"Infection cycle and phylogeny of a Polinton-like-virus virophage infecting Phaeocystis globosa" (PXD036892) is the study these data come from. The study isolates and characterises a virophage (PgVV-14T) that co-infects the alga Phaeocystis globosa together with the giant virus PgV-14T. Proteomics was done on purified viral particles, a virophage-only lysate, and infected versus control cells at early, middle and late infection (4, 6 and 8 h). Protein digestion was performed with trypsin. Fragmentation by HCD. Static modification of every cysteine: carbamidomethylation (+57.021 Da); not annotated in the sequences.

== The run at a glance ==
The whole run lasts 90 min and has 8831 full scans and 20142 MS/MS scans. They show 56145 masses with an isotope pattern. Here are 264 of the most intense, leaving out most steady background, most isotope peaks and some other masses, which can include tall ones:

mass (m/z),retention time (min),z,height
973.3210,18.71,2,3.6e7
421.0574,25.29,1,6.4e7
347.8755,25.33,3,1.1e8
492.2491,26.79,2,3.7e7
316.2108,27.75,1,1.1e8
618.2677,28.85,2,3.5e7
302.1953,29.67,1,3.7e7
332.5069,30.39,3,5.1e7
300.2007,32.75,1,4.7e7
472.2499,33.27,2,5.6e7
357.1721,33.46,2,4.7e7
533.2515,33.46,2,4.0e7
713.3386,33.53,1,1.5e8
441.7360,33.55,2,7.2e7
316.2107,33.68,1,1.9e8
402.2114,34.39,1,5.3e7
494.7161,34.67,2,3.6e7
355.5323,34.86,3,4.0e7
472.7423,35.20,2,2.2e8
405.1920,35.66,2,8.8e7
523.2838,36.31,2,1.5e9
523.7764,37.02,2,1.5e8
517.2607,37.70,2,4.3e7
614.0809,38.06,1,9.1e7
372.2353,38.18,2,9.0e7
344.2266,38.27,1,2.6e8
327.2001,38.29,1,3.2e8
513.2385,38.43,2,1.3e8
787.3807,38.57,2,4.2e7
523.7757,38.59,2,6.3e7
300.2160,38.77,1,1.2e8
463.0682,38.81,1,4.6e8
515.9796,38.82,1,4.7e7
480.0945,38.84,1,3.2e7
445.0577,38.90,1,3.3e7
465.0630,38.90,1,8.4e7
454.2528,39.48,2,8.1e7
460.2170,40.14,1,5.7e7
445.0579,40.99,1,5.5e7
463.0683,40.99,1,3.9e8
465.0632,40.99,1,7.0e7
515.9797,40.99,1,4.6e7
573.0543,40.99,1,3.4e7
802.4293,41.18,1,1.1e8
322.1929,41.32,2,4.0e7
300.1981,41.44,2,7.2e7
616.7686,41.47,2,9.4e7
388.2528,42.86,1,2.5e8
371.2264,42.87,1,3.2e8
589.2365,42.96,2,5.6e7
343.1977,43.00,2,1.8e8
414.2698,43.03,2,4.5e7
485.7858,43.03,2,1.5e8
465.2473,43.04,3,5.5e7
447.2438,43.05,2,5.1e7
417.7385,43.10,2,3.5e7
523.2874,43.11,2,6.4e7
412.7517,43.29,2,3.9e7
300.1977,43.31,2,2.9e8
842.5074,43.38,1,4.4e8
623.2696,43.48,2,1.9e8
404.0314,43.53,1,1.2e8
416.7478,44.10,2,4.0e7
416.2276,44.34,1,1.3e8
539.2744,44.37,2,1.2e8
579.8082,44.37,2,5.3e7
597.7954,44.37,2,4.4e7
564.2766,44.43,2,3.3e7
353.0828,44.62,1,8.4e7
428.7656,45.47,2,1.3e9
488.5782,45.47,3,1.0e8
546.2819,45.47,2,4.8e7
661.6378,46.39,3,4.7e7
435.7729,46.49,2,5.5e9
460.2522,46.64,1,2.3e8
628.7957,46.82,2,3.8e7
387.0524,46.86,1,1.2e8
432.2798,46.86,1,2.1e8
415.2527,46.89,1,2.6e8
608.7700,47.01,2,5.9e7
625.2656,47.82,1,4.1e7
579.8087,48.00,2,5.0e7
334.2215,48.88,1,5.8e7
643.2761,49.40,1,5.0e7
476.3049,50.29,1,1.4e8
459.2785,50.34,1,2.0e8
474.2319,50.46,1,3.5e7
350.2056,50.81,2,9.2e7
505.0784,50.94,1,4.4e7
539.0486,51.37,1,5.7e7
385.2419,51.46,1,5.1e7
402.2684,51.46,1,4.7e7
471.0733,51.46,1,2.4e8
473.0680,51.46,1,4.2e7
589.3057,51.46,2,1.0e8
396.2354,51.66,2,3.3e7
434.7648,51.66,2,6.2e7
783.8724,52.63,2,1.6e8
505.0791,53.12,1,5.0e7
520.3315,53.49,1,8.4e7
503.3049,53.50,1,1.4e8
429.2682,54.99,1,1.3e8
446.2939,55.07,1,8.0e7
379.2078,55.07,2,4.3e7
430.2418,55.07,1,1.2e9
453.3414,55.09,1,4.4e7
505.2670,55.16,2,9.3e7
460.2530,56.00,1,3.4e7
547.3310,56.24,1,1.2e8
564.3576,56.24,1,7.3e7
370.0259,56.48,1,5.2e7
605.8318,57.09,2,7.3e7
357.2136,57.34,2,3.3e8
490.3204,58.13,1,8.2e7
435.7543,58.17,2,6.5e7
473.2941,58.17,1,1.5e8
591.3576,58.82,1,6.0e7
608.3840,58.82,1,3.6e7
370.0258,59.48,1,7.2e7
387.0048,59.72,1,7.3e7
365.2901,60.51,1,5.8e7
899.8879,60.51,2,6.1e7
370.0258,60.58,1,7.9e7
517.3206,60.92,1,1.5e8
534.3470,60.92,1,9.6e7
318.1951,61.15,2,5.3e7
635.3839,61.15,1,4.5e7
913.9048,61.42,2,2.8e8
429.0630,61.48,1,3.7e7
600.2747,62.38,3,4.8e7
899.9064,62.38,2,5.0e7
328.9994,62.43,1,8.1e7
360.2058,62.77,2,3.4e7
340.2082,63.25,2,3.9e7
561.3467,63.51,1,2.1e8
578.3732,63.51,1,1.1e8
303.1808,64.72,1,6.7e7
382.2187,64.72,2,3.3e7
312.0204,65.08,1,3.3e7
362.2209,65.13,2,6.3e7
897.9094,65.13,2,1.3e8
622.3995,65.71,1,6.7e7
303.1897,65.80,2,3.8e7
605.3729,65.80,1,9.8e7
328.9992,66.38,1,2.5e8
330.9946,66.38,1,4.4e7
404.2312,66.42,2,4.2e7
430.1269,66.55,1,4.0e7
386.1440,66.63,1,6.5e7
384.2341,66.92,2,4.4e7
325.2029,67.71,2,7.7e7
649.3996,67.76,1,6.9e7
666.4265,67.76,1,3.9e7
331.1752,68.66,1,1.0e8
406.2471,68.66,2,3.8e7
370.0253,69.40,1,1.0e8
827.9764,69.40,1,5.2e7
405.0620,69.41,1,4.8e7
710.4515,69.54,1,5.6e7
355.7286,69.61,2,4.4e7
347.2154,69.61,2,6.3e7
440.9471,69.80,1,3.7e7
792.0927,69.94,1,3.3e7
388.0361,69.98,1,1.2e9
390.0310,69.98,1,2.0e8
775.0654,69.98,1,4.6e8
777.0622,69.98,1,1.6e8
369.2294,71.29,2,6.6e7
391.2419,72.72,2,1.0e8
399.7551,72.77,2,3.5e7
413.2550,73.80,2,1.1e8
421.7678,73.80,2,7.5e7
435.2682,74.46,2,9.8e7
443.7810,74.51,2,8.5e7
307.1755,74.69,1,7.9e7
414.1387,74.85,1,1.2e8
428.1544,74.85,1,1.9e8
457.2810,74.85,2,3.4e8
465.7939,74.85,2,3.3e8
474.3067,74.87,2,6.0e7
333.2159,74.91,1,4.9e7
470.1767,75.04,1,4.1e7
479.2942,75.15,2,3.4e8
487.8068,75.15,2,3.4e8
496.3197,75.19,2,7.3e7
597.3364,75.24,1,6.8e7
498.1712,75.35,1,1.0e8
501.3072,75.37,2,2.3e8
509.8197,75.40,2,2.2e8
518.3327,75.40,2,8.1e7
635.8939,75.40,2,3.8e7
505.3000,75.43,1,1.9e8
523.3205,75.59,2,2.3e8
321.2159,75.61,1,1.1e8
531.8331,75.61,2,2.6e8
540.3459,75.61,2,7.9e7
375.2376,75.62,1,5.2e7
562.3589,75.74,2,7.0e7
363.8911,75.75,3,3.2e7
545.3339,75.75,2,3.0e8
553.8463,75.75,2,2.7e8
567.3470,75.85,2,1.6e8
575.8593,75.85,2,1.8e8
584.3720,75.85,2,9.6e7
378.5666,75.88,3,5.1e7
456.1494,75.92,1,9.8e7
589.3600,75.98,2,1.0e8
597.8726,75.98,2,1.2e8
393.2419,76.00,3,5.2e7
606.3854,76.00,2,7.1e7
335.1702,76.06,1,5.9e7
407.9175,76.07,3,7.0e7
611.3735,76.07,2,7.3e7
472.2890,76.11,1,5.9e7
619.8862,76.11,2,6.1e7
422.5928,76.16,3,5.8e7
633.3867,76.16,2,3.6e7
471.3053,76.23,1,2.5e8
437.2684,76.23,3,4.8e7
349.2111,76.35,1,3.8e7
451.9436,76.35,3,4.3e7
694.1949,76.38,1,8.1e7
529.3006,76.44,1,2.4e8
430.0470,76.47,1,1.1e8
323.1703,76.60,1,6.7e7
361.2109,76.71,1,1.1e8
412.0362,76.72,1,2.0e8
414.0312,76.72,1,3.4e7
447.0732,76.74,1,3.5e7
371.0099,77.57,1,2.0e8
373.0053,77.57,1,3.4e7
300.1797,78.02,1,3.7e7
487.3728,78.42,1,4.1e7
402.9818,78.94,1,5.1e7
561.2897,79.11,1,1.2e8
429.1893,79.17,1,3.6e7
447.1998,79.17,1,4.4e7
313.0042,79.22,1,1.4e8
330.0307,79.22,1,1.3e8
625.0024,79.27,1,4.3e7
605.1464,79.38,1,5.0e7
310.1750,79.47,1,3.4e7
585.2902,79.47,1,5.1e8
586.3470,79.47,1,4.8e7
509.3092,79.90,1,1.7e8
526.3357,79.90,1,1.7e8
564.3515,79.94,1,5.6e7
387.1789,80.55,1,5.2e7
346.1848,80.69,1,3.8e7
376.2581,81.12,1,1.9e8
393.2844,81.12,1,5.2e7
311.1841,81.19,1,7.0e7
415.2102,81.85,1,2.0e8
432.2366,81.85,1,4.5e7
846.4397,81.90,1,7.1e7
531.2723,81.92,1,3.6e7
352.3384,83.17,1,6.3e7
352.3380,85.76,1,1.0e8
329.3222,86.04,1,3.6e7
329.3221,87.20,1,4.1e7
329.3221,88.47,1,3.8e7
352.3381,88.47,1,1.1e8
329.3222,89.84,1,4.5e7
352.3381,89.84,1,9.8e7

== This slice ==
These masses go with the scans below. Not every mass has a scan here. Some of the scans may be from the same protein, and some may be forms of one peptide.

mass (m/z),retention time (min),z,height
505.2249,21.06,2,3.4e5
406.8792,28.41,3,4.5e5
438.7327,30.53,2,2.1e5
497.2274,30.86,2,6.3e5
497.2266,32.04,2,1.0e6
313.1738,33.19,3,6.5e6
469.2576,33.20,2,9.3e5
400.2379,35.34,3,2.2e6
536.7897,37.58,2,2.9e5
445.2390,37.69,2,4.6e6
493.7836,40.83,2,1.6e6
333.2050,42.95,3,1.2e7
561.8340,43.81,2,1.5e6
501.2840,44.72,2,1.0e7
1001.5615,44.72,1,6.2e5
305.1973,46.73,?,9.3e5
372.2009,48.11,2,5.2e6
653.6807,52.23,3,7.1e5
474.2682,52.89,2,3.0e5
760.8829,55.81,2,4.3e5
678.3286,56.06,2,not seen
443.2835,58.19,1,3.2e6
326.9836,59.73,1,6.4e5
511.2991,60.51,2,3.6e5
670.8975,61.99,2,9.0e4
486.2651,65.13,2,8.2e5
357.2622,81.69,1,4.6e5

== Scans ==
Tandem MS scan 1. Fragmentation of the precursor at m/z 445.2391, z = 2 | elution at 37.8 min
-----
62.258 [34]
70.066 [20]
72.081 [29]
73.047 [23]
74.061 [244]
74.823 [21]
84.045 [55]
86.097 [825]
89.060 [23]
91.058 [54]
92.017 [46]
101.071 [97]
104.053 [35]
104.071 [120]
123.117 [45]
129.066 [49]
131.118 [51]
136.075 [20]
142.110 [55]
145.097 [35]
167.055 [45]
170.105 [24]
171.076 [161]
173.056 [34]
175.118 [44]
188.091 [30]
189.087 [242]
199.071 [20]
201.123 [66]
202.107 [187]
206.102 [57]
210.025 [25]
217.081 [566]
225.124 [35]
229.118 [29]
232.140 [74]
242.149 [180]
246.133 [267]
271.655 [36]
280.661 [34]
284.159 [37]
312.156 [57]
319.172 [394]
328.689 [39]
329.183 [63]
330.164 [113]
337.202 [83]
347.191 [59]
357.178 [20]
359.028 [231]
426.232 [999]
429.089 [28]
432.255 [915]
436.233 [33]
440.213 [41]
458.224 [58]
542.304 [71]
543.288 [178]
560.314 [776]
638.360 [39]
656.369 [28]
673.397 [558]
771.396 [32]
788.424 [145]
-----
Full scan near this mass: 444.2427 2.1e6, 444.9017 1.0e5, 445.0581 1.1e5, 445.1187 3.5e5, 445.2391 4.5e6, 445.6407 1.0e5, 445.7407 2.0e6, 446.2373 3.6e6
Peak annotations: 74.061 (a1), 84.045 (immonium Q-NH3), 86.097 (immonium L/I), 101.071 (immonium Q), 175.118 (y1), 189.087 (a2), 199.071 (b2-H2O), 201.123 (internal LS), 217.081 (b2), 229.118 (internal DL), 232.140 (y2), 242.149 (internal LQ), 271.655 (y5-H2O++), 280.661 (y5++), 312.156 (b3-H2O), 319.172 (y3), 328.689 (y6-NH3++), 329.183 (internal QLS), 330.164 (b3), 337.202 (y6++), 357.178 (internal DLQ), 432.255 (y4), 436.233 (prec-H2O++), 440.213 (b4-H2O), 458.224 (b4), 542.304 (y5-H2O), 543.288 (y5-NH3), 560.314 (y5), 656.369 (y6-NH3), 673.397 (y6), 771.396 (y7-NH3), 788.424 (y7)
Peptide: TDLQLSGR (prob. 99%)
Source protein: GS catalytic domain-containing protein (PANT1444_LOCUS18548, A0A7S0NDI9, Phaeocystis antarctica)

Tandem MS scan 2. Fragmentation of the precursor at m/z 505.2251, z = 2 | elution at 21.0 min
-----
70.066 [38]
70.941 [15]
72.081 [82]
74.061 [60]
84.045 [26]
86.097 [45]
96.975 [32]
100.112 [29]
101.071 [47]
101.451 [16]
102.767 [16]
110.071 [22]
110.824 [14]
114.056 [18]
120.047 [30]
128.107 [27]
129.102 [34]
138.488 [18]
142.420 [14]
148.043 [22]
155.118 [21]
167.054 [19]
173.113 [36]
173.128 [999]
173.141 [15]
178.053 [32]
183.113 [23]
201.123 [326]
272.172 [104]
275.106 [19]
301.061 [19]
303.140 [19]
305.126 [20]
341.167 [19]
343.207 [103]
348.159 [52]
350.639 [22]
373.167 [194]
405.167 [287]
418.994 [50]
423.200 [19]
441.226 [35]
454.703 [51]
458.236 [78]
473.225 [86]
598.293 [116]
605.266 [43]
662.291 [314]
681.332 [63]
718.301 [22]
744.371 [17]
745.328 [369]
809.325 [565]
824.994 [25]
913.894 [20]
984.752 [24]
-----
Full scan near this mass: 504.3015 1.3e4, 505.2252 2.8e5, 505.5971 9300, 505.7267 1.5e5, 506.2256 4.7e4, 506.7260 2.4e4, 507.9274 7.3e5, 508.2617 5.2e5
Peak annotations: 70.066 (immonium P), 72.081 (immonium V), 74.061 (a1), 173.128 (a2), 183.113 (b2-H2O), 201.123 (b2), 272.172 (y2), 303.140 (y5++), 343.207 (y3), 348.159 (b3), 373.167 (y7-CH4SO++), 405.167 (y7++), 454.703 (y8++), 458.236 (y4), 473.225 (prec-CH4SO++), 598.293 (y6-CH4SO), 605.266 (y5), 662.291 (y6), 745.328 (y7-CH4SO), 809.325 (y7)
Peptide: TVM[+15.9949]GM[+15.9949]DAPR (prob. 99%)
Source protein: GS catalytic domain-containing protein (PANT1444_LOCUS18548, A0A7S0NDI9, Phaeocystis antarctica)

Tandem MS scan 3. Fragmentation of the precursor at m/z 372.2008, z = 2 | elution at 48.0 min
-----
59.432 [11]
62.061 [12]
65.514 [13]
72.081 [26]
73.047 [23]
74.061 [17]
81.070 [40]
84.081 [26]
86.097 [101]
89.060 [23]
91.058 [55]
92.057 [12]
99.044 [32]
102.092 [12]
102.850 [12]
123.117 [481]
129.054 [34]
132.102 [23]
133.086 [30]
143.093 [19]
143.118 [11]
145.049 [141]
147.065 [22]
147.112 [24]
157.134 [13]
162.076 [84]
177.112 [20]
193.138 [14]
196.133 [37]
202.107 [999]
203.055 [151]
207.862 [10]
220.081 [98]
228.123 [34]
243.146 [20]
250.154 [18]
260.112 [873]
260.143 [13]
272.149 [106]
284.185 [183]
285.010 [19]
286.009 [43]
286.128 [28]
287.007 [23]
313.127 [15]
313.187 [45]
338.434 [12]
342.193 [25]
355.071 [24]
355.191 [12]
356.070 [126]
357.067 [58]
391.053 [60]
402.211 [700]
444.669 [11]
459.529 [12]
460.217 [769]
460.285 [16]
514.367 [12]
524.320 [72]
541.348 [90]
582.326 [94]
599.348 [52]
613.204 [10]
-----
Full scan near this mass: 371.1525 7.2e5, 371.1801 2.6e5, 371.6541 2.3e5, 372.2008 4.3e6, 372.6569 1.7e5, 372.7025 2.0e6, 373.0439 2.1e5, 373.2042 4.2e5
Peak annotations: nothing assigned
Peptide: no peptide assigned

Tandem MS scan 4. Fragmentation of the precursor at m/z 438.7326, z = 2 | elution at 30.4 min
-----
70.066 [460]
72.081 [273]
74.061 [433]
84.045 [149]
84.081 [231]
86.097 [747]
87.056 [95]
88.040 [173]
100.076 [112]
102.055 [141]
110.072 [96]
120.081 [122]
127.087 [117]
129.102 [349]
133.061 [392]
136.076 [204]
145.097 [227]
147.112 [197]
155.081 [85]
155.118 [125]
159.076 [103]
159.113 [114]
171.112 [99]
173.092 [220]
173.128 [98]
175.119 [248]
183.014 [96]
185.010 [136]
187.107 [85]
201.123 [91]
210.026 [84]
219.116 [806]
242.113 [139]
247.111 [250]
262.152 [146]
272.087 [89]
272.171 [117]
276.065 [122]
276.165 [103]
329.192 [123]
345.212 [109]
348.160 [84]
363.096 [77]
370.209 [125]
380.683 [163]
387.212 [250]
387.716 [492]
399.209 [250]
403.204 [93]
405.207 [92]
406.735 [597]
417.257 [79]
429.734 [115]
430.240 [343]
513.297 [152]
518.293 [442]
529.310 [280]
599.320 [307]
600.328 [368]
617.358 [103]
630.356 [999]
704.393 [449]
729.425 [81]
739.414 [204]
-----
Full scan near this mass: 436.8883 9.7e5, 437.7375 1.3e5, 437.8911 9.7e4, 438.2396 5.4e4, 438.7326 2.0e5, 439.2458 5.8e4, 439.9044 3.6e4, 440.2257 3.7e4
Peak annotations: 70.066 (immonium P), 72.081 (immonium V), 74.061 (immonium T), 175.119 (y1), 219.116 (a2), 247.111 (b2), 272.171 (y2), 329.192 (y3), 348.160 (b3), 406.735 (prec-CH4SO++), 430.240 (y4), 529.310 (y5), 630.356 (y6), 729.425 (y7)
Peptide: M[+15.9949]VTVTGPR (prob. 99%)
Source protein: Large ribosomal subunit protein uL6 alpha-beta domain-containing protein (PANT1444_LOCUS13911, A0A7S0HTH0, Phaeocystis antarctica)

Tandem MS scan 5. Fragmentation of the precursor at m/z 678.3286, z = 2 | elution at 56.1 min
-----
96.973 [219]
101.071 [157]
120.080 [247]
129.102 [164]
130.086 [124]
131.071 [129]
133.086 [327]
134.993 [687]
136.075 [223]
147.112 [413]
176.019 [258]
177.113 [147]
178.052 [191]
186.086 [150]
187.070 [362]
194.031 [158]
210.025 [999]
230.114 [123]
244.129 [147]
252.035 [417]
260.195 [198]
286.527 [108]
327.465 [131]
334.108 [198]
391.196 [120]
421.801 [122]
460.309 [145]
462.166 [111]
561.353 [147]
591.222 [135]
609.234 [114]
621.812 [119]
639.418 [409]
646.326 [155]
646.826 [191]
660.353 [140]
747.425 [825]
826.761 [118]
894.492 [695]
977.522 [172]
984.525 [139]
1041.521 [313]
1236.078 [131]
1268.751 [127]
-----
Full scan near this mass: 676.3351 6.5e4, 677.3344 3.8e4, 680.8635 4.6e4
Peak annotations: 101.071 (a2), 120.080 (immonium F), 129.102 (y1-H2O), 130.086 (y1-NH3), 147.112 (y1), 186.086 (b3), 260.195 (y2), 334.108 (internal GEM[+15.9949]), 460.309 (y4), 462.166 (b5), 561.353 (y5), 591.222 (b6-H2O), 609.234 (b6), 646.326 (prec-CH4SO++), 646.826 (prec-CH4SO++ M+1), 747.425 (y7), 894.492 (y8), 977.522 (y9-CH4SO), 1041.521 (y9)
Peptide: GAGEM[+15.9949]FGETSLLK (prob. 99%)
Source protein: cGMP-dependent protein kinase (PANT1444_LOCUS8596, A0A7S0HLR9, Phaeocystis antarctica)

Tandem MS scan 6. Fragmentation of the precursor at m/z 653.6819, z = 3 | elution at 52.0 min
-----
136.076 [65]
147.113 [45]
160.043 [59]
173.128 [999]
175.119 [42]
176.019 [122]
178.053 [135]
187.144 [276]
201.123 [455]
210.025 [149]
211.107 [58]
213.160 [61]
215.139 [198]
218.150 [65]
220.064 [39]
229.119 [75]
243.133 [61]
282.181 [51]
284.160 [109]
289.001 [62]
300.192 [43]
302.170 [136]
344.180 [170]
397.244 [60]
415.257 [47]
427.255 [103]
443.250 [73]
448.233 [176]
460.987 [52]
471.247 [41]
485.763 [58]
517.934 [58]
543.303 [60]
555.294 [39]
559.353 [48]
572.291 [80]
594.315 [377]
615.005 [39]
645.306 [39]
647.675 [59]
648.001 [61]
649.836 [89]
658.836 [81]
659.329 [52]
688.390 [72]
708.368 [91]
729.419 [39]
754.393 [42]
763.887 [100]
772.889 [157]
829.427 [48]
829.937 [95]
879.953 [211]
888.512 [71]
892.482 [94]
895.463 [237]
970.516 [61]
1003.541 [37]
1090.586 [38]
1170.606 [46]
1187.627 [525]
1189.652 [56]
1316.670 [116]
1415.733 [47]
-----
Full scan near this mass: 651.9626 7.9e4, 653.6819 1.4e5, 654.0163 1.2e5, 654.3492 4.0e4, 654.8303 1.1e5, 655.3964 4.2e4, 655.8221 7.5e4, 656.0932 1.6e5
Peak annotations: 147.113 (y1), 173.128 (a2), 187.144 (internal TL-CO), 201.123 (b2), 211.107 (internal EV-H2O), 215.139 (internal TL), 218.150 (y2), 229.119 (internal EV), 243.133 (internal LE), 284.160 (b3-H2O), 302.170 (b3), 344.180 (internal TLE), 397.244 (b4-H2O), 415.257 (b4), 443.250 (internal VTLE), 471.247 (internal LEVE), 559.353 (y5), 594.315 (y11++), 647.675 (prec-H2O+++), 648.001 (prec-NH3+++), 649.836 (y12-H2O++), 658.836 (y12++), 688.390 (y6), 708.368 (y13++), 754.393 (b7-H2O), 763.887 (y14-H2O++), 772.889 (y14++), 829.427 (y15++), 879.953 (y16++), 888.512 (y8), 1003.541 (y9), 1090.586 (y10), 1170.606 (y11-NH3), 1187.627 (y11), 1316.670 (y12), 1415.733 (y13)
Peptide: TVTLEVEPSDSIENVKAK (prob. 99%)
Source protein: Ubiquitin-like domain-containing protein (PANT1444_LOCUS7827, A0A7S0HKS1, Phaeocystis antarctica)

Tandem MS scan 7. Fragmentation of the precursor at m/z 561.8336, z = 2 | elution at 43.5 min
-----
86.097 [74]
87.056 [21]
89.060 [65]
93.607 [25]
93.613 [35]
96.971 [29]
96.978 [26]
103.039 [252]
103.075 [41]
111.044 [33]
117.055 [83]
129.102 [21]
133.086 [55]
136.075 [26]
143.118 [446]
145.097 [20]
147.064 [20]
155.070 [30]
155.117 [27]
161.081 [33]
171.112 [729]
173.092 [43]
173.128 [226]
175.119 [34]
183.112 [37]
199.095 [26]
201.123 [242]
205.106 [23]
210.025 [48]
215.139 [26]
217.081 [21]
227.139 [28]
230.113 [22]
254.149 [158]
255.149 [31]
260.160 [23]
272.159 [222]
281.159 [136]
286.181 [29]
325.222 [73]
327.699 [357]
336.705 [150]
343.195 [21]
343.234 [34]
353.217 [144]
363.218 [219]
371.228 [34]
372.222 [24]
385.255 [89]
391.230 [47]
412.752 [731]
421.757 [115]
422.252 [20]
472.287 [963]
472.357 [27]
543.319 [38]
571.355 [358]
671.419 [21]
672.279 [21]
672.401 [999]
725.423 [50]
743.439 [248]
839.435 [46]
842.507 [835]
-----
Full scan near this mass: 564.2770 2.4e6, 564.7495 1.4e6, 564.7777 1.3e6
Peak annotations: nothing assigned
Peptide: unknown

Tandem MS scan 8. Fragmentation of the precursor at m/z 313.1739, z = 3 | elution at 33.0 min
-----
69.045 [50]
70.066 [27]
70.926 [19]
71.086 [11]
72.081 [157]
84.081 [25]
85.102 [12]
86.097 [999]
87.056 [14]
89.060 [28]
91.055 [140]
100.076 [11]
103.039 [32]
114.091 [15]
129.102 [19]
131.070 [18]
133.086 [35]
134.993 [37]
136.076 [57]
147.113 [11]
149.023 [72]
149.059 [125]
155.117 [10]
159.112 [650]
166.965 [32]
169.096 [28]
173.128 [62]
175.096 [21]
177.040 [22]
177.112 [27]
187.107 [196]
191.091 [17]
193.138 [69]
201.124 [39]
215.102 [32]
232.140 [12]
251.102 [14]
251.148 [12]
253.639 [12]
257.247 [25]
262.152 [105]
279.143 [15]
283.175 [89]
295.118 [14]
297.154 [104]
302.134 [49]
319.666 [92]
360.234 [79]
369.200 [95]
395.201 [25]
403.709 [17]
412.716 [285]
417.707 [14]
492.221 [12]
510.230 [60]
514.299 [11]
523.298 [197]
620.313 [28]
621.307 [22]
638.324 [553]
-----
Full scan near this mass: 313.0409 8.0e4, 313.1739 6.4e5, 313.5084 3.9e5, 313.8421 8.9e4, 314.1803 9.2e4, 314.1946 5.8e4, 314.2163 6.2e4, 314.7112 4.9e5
Peak annotations: 72.081 (immonium V), 84.081 (immonium K-NH3), 86.097 (immonium L/I), 129.102 (y1-H2O), 136.076 (immonium Y), 147.113 (y1), 159.112 (internal SV-CO), 169.096 (internal SV-H2O), 173.128 (a2), 187.107 (internal SV), 201.124 (b2), 215.102 (internal VD), 253.639 (y4-NH3++), 262.152 (y4++), 302.134 (internal SVD), 319.666 (y5++), 360.234 (y3), 369.200 (y6++), 403.709 (y7-H2O++), 412.716 (y7++), 492.221 (internal DYGR), 523.298 (y4), 620.313 (y5-H2O), 638.324 (y5)
Peptide: LSVDYGRK (prob. 99%)
Source protein: Tubulin alpha chain (PANT1444_LOCUS2143, A0A7S0E048, Phaeocystis antarctica)

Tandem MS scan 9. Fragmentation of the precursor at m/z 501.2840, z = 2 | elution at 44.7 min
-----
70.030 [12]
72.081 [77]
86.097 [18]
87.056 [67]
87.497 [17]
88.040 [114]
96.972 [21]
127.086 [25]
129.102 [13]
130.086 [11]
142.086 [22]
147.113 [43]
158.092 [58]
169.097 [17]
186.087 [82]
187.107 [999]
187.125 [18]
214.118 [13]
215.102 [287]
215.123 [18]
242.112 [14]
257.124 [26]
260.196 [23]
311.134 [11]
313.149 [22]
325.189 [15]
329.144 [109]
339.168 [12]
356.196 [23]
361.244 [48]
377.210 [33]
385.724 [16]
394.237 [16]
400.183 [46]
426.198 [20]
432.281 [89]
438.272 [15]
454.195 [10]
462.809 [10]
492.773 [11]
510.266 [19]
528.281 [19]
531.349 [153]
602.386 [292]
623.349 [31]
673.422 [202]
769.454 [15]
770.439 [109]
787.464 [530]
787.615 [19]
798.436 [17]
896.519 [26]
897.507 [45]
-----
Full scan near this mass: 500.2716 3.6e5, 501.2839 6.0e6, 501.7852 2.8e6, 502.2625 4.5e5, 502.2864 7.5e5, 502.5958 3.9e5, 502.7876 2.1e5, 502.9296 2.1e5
Peak annotations: 72.081 (immonium V), 86.097 (immonium L/I), 87.056 (immonium N), 88.040 (a1), 129.102 (y1-H2O), 130.086 (y1-NH3), 147.113 (y1), 158.092 (internal NA-CO), 186.087 (internal NA), 187.107 (a2), 214.118 (internal VN), 215.102 (b2), 257.124 (internal NAA), 260.196 (y2), 311.134 (b3-H2O), 329.144 (b3), 361.244 (y3), 385.724 (y8-NH3++), 394.237 (y8++), 400.183 (b4), 432.281 (y4), 454.195 (b5-NH3), 492.773 (prec-NH3++), 531.349 (y5), 602.386 (y6), 673.422 (y7), 769.454 (y8-H2O), 770.439 (y8-NH3), 787.464 (y8)
Peptide: DVNAAVATIK (prob. 99%)
Source protein: Tubulin alpha chain (PANT1444_LOCUS2143, A0A7S0E048, Phaeocystis antarctica)

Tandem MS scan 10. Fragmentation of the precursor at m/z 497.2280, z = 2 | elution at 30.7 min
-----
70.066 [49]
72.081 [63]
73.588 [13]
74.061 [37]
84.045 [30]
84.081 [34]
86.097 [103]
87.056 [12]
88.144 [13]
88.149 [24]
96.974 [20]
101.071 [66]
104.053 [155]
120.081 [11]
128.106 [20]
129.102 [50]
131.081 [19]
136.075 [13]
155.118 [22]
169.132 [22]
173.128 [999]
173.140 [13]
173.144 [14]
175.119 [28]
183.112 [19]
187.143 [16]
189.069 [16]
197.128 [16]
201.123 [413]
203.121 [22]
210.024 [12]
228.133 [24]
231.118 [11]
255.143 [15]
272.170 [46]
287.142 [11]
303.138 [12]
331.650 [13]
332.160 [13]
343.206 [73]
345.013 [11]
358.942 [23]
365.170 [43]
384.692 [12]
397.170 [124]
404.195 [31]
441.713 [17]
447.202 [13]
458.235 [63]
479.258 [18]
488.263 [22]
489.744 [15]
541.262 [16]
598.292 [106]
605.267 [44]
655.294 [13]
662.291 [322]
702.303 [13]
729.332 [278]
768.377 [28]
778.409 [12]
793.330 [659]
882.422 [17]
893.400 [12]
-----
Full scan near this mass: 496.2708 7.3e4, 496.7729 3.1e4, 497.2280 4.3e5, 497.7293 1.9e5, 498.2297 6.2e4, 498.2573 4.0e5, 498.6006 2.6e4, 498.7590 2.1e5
Relative to scan 2, the neutral mass is about 15.99 Da lighter. Shared peaks include that scan's b2, y2, y3, y4, y5, y5++ and y6. Shifted by that mass, divided by the ion's charge: that scan's b3 to 332.160, y7 to 793.330, y7++ to 397.170.
Peak annotations: 70.066 (immonium P), 72.081 (immonium V), 74.061 (a1), 104.053 (immonium M), 173.128 (a2), 175.119 (y1), 183.112 (b2-H2O), 189.069 (internal MG), 201.123 (b2), 203.121 (internal VM-CO), 231.118 (internal VM), 255.143 (y2-NH3), 272.170 (y2), 303.138 (y5++), 331.650 (y6++), 332.160 (b3), 343.206 (y3), 365.170 (y7-CH4SO++), 397.170 (y7++), 458.235 (y4), 598.292 (y6-CH4SO), 605.267 (y5), 662.291 (y6), 729.332 (y7-CH4SO), 793.330 (y7)
Peptide: TVMGM[+15.9949]DAPR (prob. 99%)
Source protein: GS catalytic domain-containing protein (PANT1444_LOCUS18548, A0A7S0NDI9, Phaeocystis antarctica)

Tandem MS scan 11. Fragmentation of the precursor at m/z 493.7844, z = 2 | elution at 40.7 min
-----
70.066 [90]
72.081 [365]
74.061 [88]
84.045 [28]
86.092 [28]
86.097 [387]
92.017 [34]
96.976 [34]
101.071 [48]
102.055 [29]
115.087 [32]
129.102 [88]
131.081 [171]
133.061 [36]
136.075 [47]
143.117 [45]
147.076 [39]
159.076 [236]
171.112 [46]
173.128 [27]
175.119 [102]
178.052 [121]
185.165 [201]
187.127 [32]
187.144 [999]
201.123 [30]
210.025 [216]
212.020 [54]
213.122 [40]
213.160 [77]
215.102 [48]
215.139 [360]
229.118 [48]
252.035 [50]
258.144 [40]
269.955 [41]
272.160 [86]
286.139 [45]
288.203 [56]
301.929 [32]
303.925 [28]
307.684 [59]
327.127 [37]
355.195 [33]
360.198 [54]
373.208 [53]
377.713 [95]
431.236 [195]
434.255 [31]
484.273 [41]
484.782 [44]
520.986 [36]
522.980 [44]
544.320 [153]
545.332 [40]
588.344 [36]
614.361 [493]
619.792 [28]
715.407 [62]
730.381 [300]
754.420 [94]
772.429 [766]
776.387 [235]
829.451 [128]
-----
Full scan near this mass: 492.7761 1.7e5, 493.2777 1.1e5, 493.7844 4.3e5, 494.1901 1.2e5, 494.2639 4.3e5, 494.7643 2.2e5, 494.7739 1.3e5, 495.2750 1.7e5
Peak annotations: 70.066 (immonium P), 74.061 (a1), 84.045 (immonium Q-NH3), 86.097 (immonium L/I), 101.071 (immonium Q), 131.081 (internal GT-CO), 143.117 (internal LG-CO), 159.076 (internal GT), 171.112 (internal LG), 175.119 (y1), 187.144 (a2), 215.139 (b2), 272.160 (b3), 288.203 (y2), 307.684 (y5++), 355.195 (b4-H2O), 373.208 (b4), 377.713 (y7-H2O++), 434.255 (y8-H2O++), 484.782 (prec-H2O++), 614.361 (y5), 715.407 (y6), 754.420 (y7-H2O), 772.429 (y7)
Peptide: TLGTPTQLR (prob. 70%)
Source protein: ABC transporter domain-containing protein (PANT1444_LOCUS16550, A0A7S0HVK1, Phaeocystis antarctica), if the peptide is right

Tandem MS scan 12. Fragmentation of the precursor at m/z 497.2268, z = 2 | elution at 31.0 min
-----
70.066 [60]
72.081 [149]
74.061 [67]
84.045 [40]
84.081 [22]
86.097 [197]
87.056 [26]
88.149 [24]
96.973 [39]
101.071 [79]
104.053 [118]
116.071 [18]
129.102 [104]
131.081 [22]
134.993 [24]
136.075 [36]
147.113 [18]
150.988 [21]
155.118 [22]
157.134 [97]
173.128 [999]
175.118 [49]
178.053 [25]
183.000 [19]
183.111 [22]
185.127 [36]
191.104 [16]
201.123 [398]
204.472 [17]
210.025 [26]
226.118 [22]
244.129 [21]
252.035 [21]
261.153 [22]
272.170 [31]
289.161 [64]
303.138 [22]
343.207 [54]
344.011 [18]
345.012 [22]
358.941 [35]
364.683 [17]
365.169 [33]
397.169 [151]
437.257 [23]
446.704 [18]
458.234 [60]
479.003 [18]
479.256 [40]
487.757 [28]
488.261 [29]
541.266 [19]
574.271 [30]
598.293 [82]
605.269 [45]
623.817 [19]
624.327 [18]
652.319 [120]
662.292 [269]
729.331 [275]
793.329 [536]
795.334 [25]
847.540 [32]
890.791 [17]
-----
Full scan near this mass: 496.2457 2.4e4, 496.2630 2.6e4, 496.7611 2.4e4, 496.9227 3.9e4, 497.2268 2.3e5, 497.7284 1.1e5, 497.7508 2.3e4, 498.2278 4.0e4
The same precursor as scan 10 and at about the same time. The peaks in common include scan 10's y2, y3, y4, y5, y5++, y6, y7 and y7++.
Peak annotations: 70.066 (immonium P), 72.081 (immonium V), 74.061 (a1), 104.053 (immonium M), 173.128 (a2), 175.118 (y1), 183.111 (b2-H2O), 201.123 (b2), 272.170 (y2), 303.138 (y5++), 343.207 (y3), 365.169 (y7-CH4SO++), 397.169 (y7++), 446.704 (y8++), 458.234 (y4), 598.293 (y6-CH4SO), 605.269 (y5), 662.292 (y6), 729.331 (y7-CH4SO), 793.329 (y7)
Peptide: TVMGM[+15.9949]DAPR (prob. 99%)
Source protein: GS catalytic domain-containing protein (PANT1444_LOCUS18548, A0A7S0NDI9, Phaeocystis antarctica)

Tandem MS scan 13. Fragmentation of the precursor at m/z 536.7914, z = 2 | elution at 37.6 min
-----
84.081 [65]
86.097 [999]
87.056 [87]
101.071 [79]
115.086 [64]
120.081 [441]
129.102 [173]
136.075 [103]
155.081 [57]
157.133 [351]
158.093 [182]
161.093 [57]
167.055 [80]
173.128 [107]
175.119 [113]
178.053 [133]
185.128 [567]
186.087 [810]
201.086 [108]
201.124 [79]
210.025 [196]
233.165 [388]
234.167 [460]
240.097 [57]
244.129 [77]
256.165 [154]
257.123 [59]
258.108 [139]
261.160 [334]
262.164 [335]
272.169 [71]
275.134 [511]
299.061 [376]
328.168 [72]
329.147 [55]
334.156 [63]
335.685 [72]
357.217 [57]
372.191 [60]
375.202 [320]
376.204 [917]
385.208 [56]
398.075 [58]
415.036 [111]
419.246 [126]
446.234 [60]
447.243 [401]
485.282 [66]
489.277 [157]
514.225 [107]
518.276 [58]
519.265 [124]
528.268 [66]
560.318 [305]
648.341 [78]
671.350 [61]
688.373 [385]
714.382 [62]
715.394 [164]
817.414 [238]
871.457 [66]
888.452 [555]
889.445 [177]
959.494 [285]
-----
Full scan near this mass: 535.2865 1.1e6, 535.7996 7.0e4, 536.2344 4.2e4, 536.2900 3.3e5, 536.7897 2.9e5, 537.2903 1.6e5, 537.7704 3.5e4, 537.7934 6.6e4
Peak annotations: 86.097 (immonium L/I), 87.056 (immonium N), 101.071 (immonium Q), 157.133 (a2), 158.093 (y1-NH3), 175.119 (y1), 185.128 (b2), 256.165 (b3), 329.147 (internal AEQ), 335.685 (y6-H2O++), 385.208 (b4), 489.277 (y4), 560.318 (y5), 671.350 (y6-NH3), 688.373 (y6), 817.414 (y7), 888.452 (y8), 959.494 (y9)
Peptide: IAAEQALNSR (prob. 99%)
Source protein: Protein transport protein SEC23 (PANT1444_LOCUS20432, A0A7S0I4M6, Phaeocystis antarctica)

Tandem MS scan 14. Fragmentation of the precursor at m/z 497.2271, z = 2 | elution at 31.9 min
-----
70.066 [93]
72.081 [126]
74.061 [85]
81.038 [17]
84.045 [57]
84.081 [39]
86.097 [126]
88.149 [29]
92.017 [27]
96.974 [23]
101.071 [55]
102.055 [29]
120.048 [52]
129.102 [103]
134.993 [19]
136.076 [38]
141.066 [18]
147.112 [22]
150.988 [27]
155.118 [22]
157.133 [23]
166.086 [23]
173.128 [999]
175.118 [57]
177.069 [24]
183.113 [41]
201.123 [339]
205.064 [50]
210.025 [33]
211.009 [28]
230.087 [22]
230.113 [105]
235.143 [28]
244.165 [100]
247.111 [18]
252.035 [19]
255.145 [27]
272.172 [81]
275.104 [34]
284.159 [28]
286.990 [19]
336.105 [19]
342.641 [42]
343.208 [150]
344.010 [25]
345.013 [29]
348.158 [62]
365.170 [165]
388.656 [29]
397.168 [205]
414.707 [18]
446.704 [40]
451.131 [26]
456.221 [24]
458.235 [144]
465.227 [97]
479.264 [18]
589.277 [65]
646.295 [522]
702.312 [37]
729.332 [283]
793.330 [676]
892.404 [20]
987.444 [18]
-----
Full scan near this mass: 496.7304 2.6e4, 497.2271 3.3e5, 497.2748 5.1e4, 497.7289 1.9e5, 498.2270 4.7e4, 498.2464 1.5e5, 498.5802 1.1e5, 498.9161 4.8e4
Same precursor as scan 12. A modification may sit on another residue here, which would move the fragments between the two sites. Shared peaks include scan 12's b2, y1, y2, y3, y4, y7, y7++ and y8++.
Peak annotations: 70.066 (immonium P), 72.081 (immonium V), 74.061 (a1), 173.128 (a2), 175.118 (y1), 177.069 (internal M[+15.9949]G-CO), 183.113 (b2-H2O), 201.123 (b2), 205.064 (internal M[+15.9949]G), 247.111 (internal VM[+15.9949]), 255.145 (y2-NH3), 272.172 (y2), 284.159 (b3-CH4SO), 336.105 (internal M[+15.9949]GM), 343.208 (y3), 348.158 (b3), 365.170 (y7-CH4SO++), 388.656 (y7-NH3++), 397.168 (y7++), 414.707 (y8-CH4SO++), 446.704 (y8++), 451.131 (internal M[+15.9949]GMD), 458.235 (y4), 465.227 (prec-CH4SO++), 589.277 (y5), 646.295 (y6), 729.332 (y7-CH4SO), 793.330 (y7), 892.404 (y8)
Peptide: TVM[+15.9949]GMDAPR (prob. 99%)
Source protein: GS catalytic domain-containing protein (PANT1444_LOCUS18548, A0A7S0NDI9, Phaeocystis antarctica)

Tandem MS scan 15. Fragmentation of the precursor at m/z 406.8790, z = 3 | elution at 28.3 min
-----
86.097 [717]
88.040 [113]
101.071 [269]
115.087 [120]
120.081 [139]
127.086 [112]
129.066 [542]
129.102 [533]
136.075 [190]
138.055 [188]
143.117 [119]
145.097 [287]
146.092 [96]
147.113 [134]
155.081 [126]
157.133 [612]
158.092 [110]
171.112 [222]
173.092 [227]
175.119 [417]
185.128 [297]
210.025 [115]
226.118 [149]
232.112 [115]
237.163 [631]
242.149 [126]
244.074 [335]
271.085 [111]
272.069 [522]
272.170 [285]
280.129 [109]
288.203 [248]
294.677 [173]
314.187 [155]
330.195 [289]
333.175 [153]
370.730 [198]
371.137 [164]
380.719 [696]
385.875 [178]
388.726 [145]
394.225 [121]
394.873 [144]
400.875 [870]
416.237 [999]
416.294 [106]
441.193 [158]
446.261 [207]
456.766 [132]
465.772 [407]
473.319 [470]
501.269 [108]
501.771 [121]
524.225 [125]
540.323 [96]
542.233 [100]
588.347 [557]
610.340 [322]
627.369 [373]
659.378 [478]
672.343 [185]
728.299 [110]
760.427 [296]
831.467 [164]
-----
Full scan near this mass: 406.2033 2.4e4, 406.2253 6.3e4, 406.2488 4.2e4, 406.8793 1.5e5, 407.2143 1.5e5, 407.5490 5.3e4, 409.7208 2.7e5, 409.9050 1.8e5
Peak annotations: 86.097 (immonium L/I), 101.071 (immonium Q), 158.092 (y1-NH3), 175.119 (y1), 288.203 (y2), 330.195 (y6++), 380.719 (y7++), 501.771 (y10++), 659.378 (y6), 760.427 (y7)
Peptide: SGAGGQTGQSVLR picked at isotope +1 (prob. 65%)
Source protein: NAD(P)-binding domain-containing protein (PANT1444_LOCUS6821, A0A7S0EDA4, Phaeocystis antarctica), if the peptide is right

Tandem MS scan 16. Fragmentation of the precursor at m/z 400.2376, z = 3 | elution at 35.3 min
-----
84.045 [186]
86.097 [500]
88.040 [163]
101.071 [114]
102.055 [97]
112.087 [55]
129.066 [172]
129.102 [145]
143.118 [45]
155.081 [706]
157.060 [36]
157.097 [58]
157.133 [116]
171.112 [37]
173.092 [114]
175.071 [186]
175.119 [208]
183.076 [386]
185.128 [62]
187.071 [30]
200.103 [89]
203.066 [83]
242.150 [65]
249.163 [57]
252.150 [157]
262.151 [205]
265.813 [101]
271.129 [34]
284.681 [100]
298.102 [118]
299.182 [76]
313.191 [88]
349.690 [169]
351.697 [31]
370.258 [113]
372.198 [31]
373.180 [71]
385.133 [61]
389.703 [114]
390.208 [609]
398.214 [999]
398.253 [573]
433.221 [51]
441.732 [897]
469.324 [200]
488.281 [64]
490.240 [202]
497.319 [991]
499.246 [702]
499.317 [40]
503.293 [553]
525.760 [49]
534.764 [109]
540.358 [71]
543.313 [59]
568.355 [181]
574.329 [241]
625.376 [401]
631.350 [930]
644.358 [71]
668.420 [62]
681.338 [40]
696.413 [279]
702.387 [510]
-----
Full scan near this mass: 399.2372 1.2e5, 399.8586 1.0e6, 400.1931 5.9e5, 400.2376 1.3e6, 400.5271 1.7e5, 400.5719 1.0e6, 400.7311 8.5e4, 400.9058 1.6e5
Peak annotations: 84.045 (immonium E-H2O), 86.097 (immonium L/I), 101.071 (immonium Q), 102.055 (immonium E), 112.087 (immonium R-NH3), 143.118 (a2), 171.112 (b2), 175.119 (y1), 242.150 (internal LGA), 252.150 (y4++), 284.681 (b5++), 313.191 (b6++), 398.253 (internal RQL), 503.293 (y4), 540.358 (a5), 568.355 (b5), 574.329 (y5), 625.376 (b6), 631.350 (y6), 668.420 (a7), 696.413 (b7)
Peptide: VARQLGAKAER (prob. 70%)
Source protein: Glycosyltransferase 61 catalytic domain-containing protein (PANT1444_LOCUS9102, A0A7S0ELV7, Phaeocystis antarctica), if the peptide is right

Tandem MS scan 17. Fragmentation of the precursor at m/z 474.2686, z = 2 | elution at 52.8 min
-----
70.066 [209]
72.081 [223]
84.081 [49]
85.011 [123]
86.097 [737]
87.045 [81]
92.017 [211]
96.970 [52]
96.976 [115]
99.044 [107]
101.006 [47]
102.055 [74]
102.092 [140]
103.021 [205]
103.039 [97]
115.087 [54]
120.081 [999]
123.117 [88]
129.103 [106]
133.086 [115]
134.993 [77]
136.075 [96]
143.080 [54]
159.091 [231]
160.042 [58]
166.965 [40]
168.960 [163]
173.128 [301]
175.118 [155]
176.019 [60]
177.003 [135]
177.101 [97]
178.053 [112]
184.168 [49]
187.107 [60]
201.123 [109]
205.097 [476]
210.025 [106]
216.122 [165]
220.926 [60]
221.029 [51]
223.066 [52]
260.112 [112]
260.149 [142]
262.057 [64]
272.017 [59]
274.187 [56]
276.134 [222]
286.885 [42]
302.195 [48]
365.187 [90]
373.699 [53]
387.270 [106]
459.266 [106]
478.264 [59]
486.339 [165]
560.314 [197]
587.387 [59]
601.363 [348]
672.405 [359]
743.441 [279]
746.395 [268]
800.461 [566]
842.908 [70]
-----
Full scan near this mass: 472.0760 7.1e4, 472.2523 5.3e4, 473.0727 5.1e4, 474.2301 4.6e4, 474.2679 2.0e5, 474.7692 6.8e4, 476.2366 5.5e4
Peak annotations: 72.081 (immonium V), 86.097 (immonium L/I), 115.087 (internal AA-CO), 120.081 (immonium F), 143.080 (internal AA), 175.118 (y1), 177.101 (a2), 205.097 (b2), 274.187 (y2), 276.134 (b3), 387.270 (y3), 486.339 (y4), 601.363 (y5), 672.405 (y6), 743.441 (y7), 800.461 (y8)
Peptide: FGAADVIVR (prob. 99%)
Source protein: IPT/TIG domain-containing protein (PANT1444_LOCUS12512, A0A7S0HSG4, Phaeocystis antarctica)

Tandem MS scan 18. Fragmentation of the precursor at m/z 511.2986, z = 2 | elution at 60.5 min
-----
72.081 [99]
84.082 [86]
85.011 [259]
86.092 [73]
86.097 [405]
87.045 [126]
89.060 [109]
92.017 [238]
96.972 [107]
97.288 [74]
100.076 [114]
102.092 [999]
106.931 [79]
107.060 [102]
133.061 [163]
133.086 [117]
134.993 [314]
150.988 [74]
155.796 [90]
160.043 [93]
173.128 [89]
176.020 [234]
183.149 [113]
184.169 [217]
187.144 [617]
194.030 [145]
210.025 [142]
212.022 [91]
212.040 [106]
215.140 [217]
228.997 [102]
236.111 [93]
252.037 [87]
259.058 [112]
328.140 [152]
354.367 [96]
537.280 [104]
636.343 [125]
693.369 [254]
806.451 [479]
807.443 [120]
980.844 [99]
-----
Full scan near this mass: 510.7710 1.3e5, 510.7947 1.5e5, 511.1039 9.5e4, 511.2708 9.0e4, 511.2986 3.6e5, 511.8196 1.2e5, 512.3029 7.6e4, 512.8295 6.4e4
Peak annotations: 86.097 (immonium L/I), 187.144 (a2), 215.140 (b2), 636.343 (y5), 693.369 (y6), 806.451 (y7)
Peptide: TILGSFLNR picked at isotope +1 (prob. 60%)
Source protein: a variant or close relative of Putative septum site-determining protein MinD (minD, R9ZVS1, Phaeocystis globosa), if the peptide is right

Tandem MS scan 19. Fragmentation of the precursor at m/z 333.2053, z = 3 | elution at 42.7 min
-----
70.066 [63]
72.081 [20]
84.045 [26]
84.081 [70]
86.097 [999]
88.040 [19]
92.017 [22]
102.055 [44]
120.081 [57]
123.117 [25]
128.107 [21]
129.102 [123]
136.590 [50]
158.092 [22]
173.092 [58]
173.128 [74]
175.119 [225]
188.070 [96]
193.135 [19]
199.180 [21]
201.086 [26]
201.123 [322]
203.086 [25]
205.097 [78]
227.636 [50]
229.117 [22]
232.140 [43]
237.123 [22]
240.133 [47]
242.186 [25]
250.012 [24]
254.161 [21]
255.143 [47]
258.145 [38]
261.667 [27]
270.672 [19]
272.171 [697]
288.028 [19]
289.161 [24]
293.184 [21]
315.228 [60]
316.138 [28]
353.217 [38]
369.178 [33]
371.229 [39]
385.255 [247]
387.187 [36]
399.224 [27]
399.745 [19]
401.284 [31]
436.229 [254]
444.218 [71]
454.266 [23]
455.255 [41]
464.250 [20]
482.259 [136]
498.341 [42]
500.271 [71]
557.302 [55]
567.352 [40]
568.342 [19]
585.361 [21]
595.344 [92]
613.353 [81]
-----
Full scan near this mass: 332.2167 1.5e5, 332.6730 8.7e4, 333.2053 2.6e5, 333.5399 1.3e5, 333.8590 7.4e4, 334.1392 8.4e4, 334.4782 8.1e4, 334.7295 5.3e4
Peak annotations: 70.066 (immonium P), 84.045 (immonium E-H2O), 86.097 (immonium L/I), 102.055 (immonium E), 136.590 (y2++), 158.092 (y1-NH3), 173.128 (a2), 175.119 (y1), 201.123 (b2), 240.133 (b3-H2O), 254.161 (y2-H2O), 255.143 (y2-NH3), 258.145 (b3), 272.171 (y2), 369.178 (b4-H2O), 385.255 (y3), 387.187 (b4), 482.259 (b5-H2O), 498.341 (y4), 500.271 (b5), 585.361 (a6), 595.344 (b6-H2O), 613.353 (b6)
Peptide: SLGELLLPR (prob. 60%); SLGELLPLR (prob. 10%)
The peaks leave doubt about the order of one residue pair.

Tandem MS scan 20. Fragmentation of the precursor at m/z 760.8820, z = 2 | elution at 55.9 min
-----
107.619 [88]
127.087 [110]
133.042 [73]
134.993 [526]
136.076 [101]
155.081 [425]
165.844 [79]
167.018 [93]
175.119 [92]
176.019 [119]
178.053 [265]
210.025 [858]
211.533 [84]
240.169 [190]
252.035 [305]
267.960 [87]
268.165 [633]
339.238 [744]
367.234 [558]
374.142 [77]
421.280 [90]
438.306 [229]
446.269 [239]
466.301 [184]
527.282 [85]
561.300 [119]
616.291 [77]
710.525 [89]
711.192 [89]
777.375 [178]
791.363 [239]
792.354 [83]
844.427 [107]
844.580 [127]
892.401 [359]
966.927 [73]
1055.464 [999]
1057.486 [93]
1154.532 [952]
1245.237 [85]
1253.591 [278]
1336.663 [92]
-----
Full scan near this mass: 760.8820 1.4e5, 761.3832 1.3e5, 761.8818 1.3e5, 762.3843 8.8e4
Peak annotations: 127.087 (a2), 136.076 (immonium Y), 155.081 (b2), 175.119 (y1), 240.169 (a3), 268.165 (b3), 339.238 (a4), 367.234 (b4), 438.306 (a5), 446.269 (y4), 466.301 (b5), 561.300 (y5), 777.375 (y7), 892.401 (y8), 1055.464 (y9), 1057.486 (b10-H2O), 1154.532 (y10), 1253.591 (y11)
Peptide: GPLVVYDTDN[+0.9840]GITR (prob. 99%)
Source protein: Large ribosomal subunit protein uL4 C-terminal domain-containing protein (PANT1444_LOCUS7470, A0A7S0EDW9, Phaeocystis antarctica)

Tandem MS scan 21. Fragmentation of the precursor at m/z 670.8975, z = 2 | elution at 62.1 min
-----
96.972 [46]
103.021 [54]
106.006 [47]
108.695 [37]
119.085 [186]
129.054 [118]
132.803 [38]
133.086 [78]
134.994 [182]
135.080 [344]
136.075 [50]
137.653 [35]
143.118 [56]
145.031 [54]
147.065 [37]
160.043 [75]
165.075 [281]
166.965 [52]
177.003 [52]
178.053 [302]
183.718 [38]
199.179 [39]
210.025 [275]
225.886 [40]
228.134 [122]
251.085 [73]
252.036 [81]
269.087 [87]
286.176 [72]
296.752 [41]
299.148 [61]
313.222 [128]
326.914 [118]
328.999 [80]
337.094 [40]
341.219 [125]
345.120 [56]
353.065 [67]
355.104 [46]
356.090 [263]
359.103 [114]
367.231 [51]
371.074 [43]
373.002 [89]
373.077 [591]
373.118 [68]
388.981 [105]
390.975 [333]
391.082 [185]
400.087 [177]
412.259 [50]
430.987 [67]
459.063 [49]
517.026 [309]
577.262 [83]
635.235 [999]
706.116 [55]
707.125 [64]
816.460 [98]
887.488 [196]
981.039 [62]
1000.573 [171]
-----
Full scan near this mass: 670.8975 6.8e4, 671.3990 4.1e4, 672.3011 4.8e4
Peak annotations: nothing assigned
Peptide: none found

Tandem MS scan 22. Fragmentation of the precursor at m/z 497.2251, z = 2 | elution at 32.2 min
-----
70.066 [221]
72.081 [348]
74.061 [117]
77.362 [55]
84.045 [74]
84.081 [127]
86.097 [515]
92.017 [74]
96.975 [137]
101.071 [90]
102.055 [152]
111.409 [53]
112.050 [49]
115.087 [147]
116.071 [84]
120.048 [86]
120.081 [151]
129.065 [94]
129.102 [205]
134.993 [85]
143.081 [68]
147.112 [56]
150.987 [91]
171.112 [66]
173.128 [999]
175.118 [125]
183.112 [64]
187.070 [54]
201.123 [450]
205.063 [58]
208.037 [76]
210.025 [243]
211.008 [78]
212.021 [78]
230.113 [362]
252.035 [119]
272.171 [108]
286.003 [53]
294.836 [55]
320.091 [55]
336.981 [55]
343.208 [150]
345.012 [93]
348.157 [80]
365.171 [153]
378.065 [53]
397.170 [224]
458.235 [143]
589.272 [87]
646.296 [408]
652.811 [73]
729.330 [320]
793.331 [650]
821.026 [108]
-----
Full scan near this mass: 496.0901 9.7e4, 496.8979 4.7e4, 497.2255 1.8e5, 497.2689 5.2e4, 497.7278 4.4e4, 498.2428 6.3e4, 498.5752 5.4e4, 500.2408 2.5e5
The same precursor as scan 12. A modification may sit on another residue here, which would move the fragments between the two sites. The peaks in common include that scan's b2, y1, y2, y3, y4, y7 and y7++.
Peak annotations: 70.066 (immonium P), 72.081 (immonium V), 74.061 (a1), 173.128 (a2), 175.118 (y1), 183.112 (b2-H2O), 187.070 (internal DA), 201.123 (b2), 205.063 (internal M[+15.9949]G), 272.171 (y2), 343.208 (y3), 348.157 (b3), 365.171 (y7-CH4SO++), 397.170 (y7++), 458.235 (y4), 589.272 (y5), 646.296 (y6), 729.330 (y7-CH4SO), 793.331 (y7)
Peptide: TVM[+15.9949]GMDAPR (prob. 99%)
Source protein: GS catalytic domain-containing protein (PANT1444_LOCUS18548, A0A7S0NDI9, Phaeocystis antarctica)

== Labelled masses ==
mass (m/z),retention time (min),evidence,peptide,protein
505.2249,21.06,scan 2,TVM[+15.9949]GM[+15.9949]DAPR,GS catalytic domain-containing protein (A0A7S0NDI9)
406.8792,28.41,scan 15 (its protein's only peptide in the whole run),SGAGGQTGQSVLR picked at isotope +1 (uncertain),"NAD(P)-binding domain-containing protein (A0A7S0EDA4), if the peptide is right (rests on one peptide)"
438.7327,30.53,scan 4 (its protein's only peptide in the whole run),M[+15.9949]VTVTGPR,Large ribosomal subunit protein uL6 alpha-beta domain-containing protein (A0A7S0HTH0) (rests on one peptide)
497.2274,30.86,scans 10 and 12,TVMGM[+15.9949]DAPR,GS catalytic domain-containing protein (A0A7S0NDI9)
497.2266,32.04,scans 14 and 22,TVM[+15.9949]GMDAPR,GS catalytic domain-containing protein (A0A7S0NDI9)
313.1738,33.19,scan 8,LSVDYGRK,Tubulin alpha chain (A0A7S0E048)
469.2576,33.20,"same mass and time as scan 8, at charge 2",LSVDYGRK,Tubulin alpha chain (A0A7S0E048)
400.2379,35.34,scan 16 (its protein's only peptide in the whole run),VARQLGAKAER (uncertain),"Glycosyltransferase 61 catalytic domain-containing protein (A0A7S0ELV7), if the peptide is right (rests on one peptide)"
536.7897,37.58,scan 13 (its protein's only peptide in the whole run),IAAEQALNSR,Protein transport protein SEC23 (A0A7S0I4M6) (rests on one peptide)
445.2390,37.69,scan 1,TDLQLSGR,GS catalytic domain-containing protein (A0A7S0NDI9)
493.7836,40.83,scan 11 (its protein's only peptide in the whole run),TLGTPTQLR (uncertain),"ABC transporter domain-containing protein (A0A7S0HVK1), if the peptide is right (rests on one peptide)"
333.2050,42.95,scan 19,SLGELLLPR (uncertain),-
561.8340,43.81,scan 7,unknown,-
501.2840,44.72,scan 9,DVNAAVATIK,Tubulin alpha chain (A0A7S0E048)
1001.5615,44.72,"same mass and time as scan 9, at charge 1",DVNAAVATIK,Tubulin alpha chain (A0A7S0E048)
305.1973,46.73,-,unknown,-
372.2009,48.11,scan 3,unknown,-
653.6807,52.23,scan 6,TVTLEVEPSDSIENVKAK,Ubiquitin-like domain-containing protein (A0A7S0HKS1)
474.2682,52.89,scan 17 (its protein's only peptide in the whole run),FGAADVIVR,IPT/TIG domain-containing protein (A0A7S0HSG4) (rests on one peptide)
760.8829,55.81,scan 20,GPLVVYDTDN[+0.9840]GITR,Large ribosomal subunit protein uL4 C-terminal domain-containing protein (A0A7S0EDW9)
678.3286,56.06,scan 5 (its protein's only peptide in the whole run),GAGEM[+15.9949]FGETSLLK,cGMP-dependent protein kinase (A0A7S0HLR9) (rests on one peptide)
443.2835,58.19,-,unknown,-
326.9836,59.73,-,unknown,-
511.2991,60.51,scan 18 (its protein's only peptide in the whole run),TILGSFLNR picked at isotope +1 (uncertain),"a variant or close relative of minD, if the peptide is right (rests on one peptide)"
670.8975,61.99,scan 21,unknown,-
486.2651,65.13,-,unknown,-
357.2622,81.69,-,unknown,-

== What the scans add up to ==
- Scans 1, 2, 10, 12, 14 and 22: 2 peptides of GS catalytic domain-containing protein (PANT1444_LOCUS18548, A0A7S0NDI9, Phaeocystis antarctica). These scans cover residues 3-19 of its 151 residues.
- Scans 8 and 9: 2 peptides of Tubulin alpha chain (PANT1444_LOCUS2143, A0A7S0E048, Phaeocystis antarctica). These scans cover residues 157-164 and 327-336 of its 340 residues.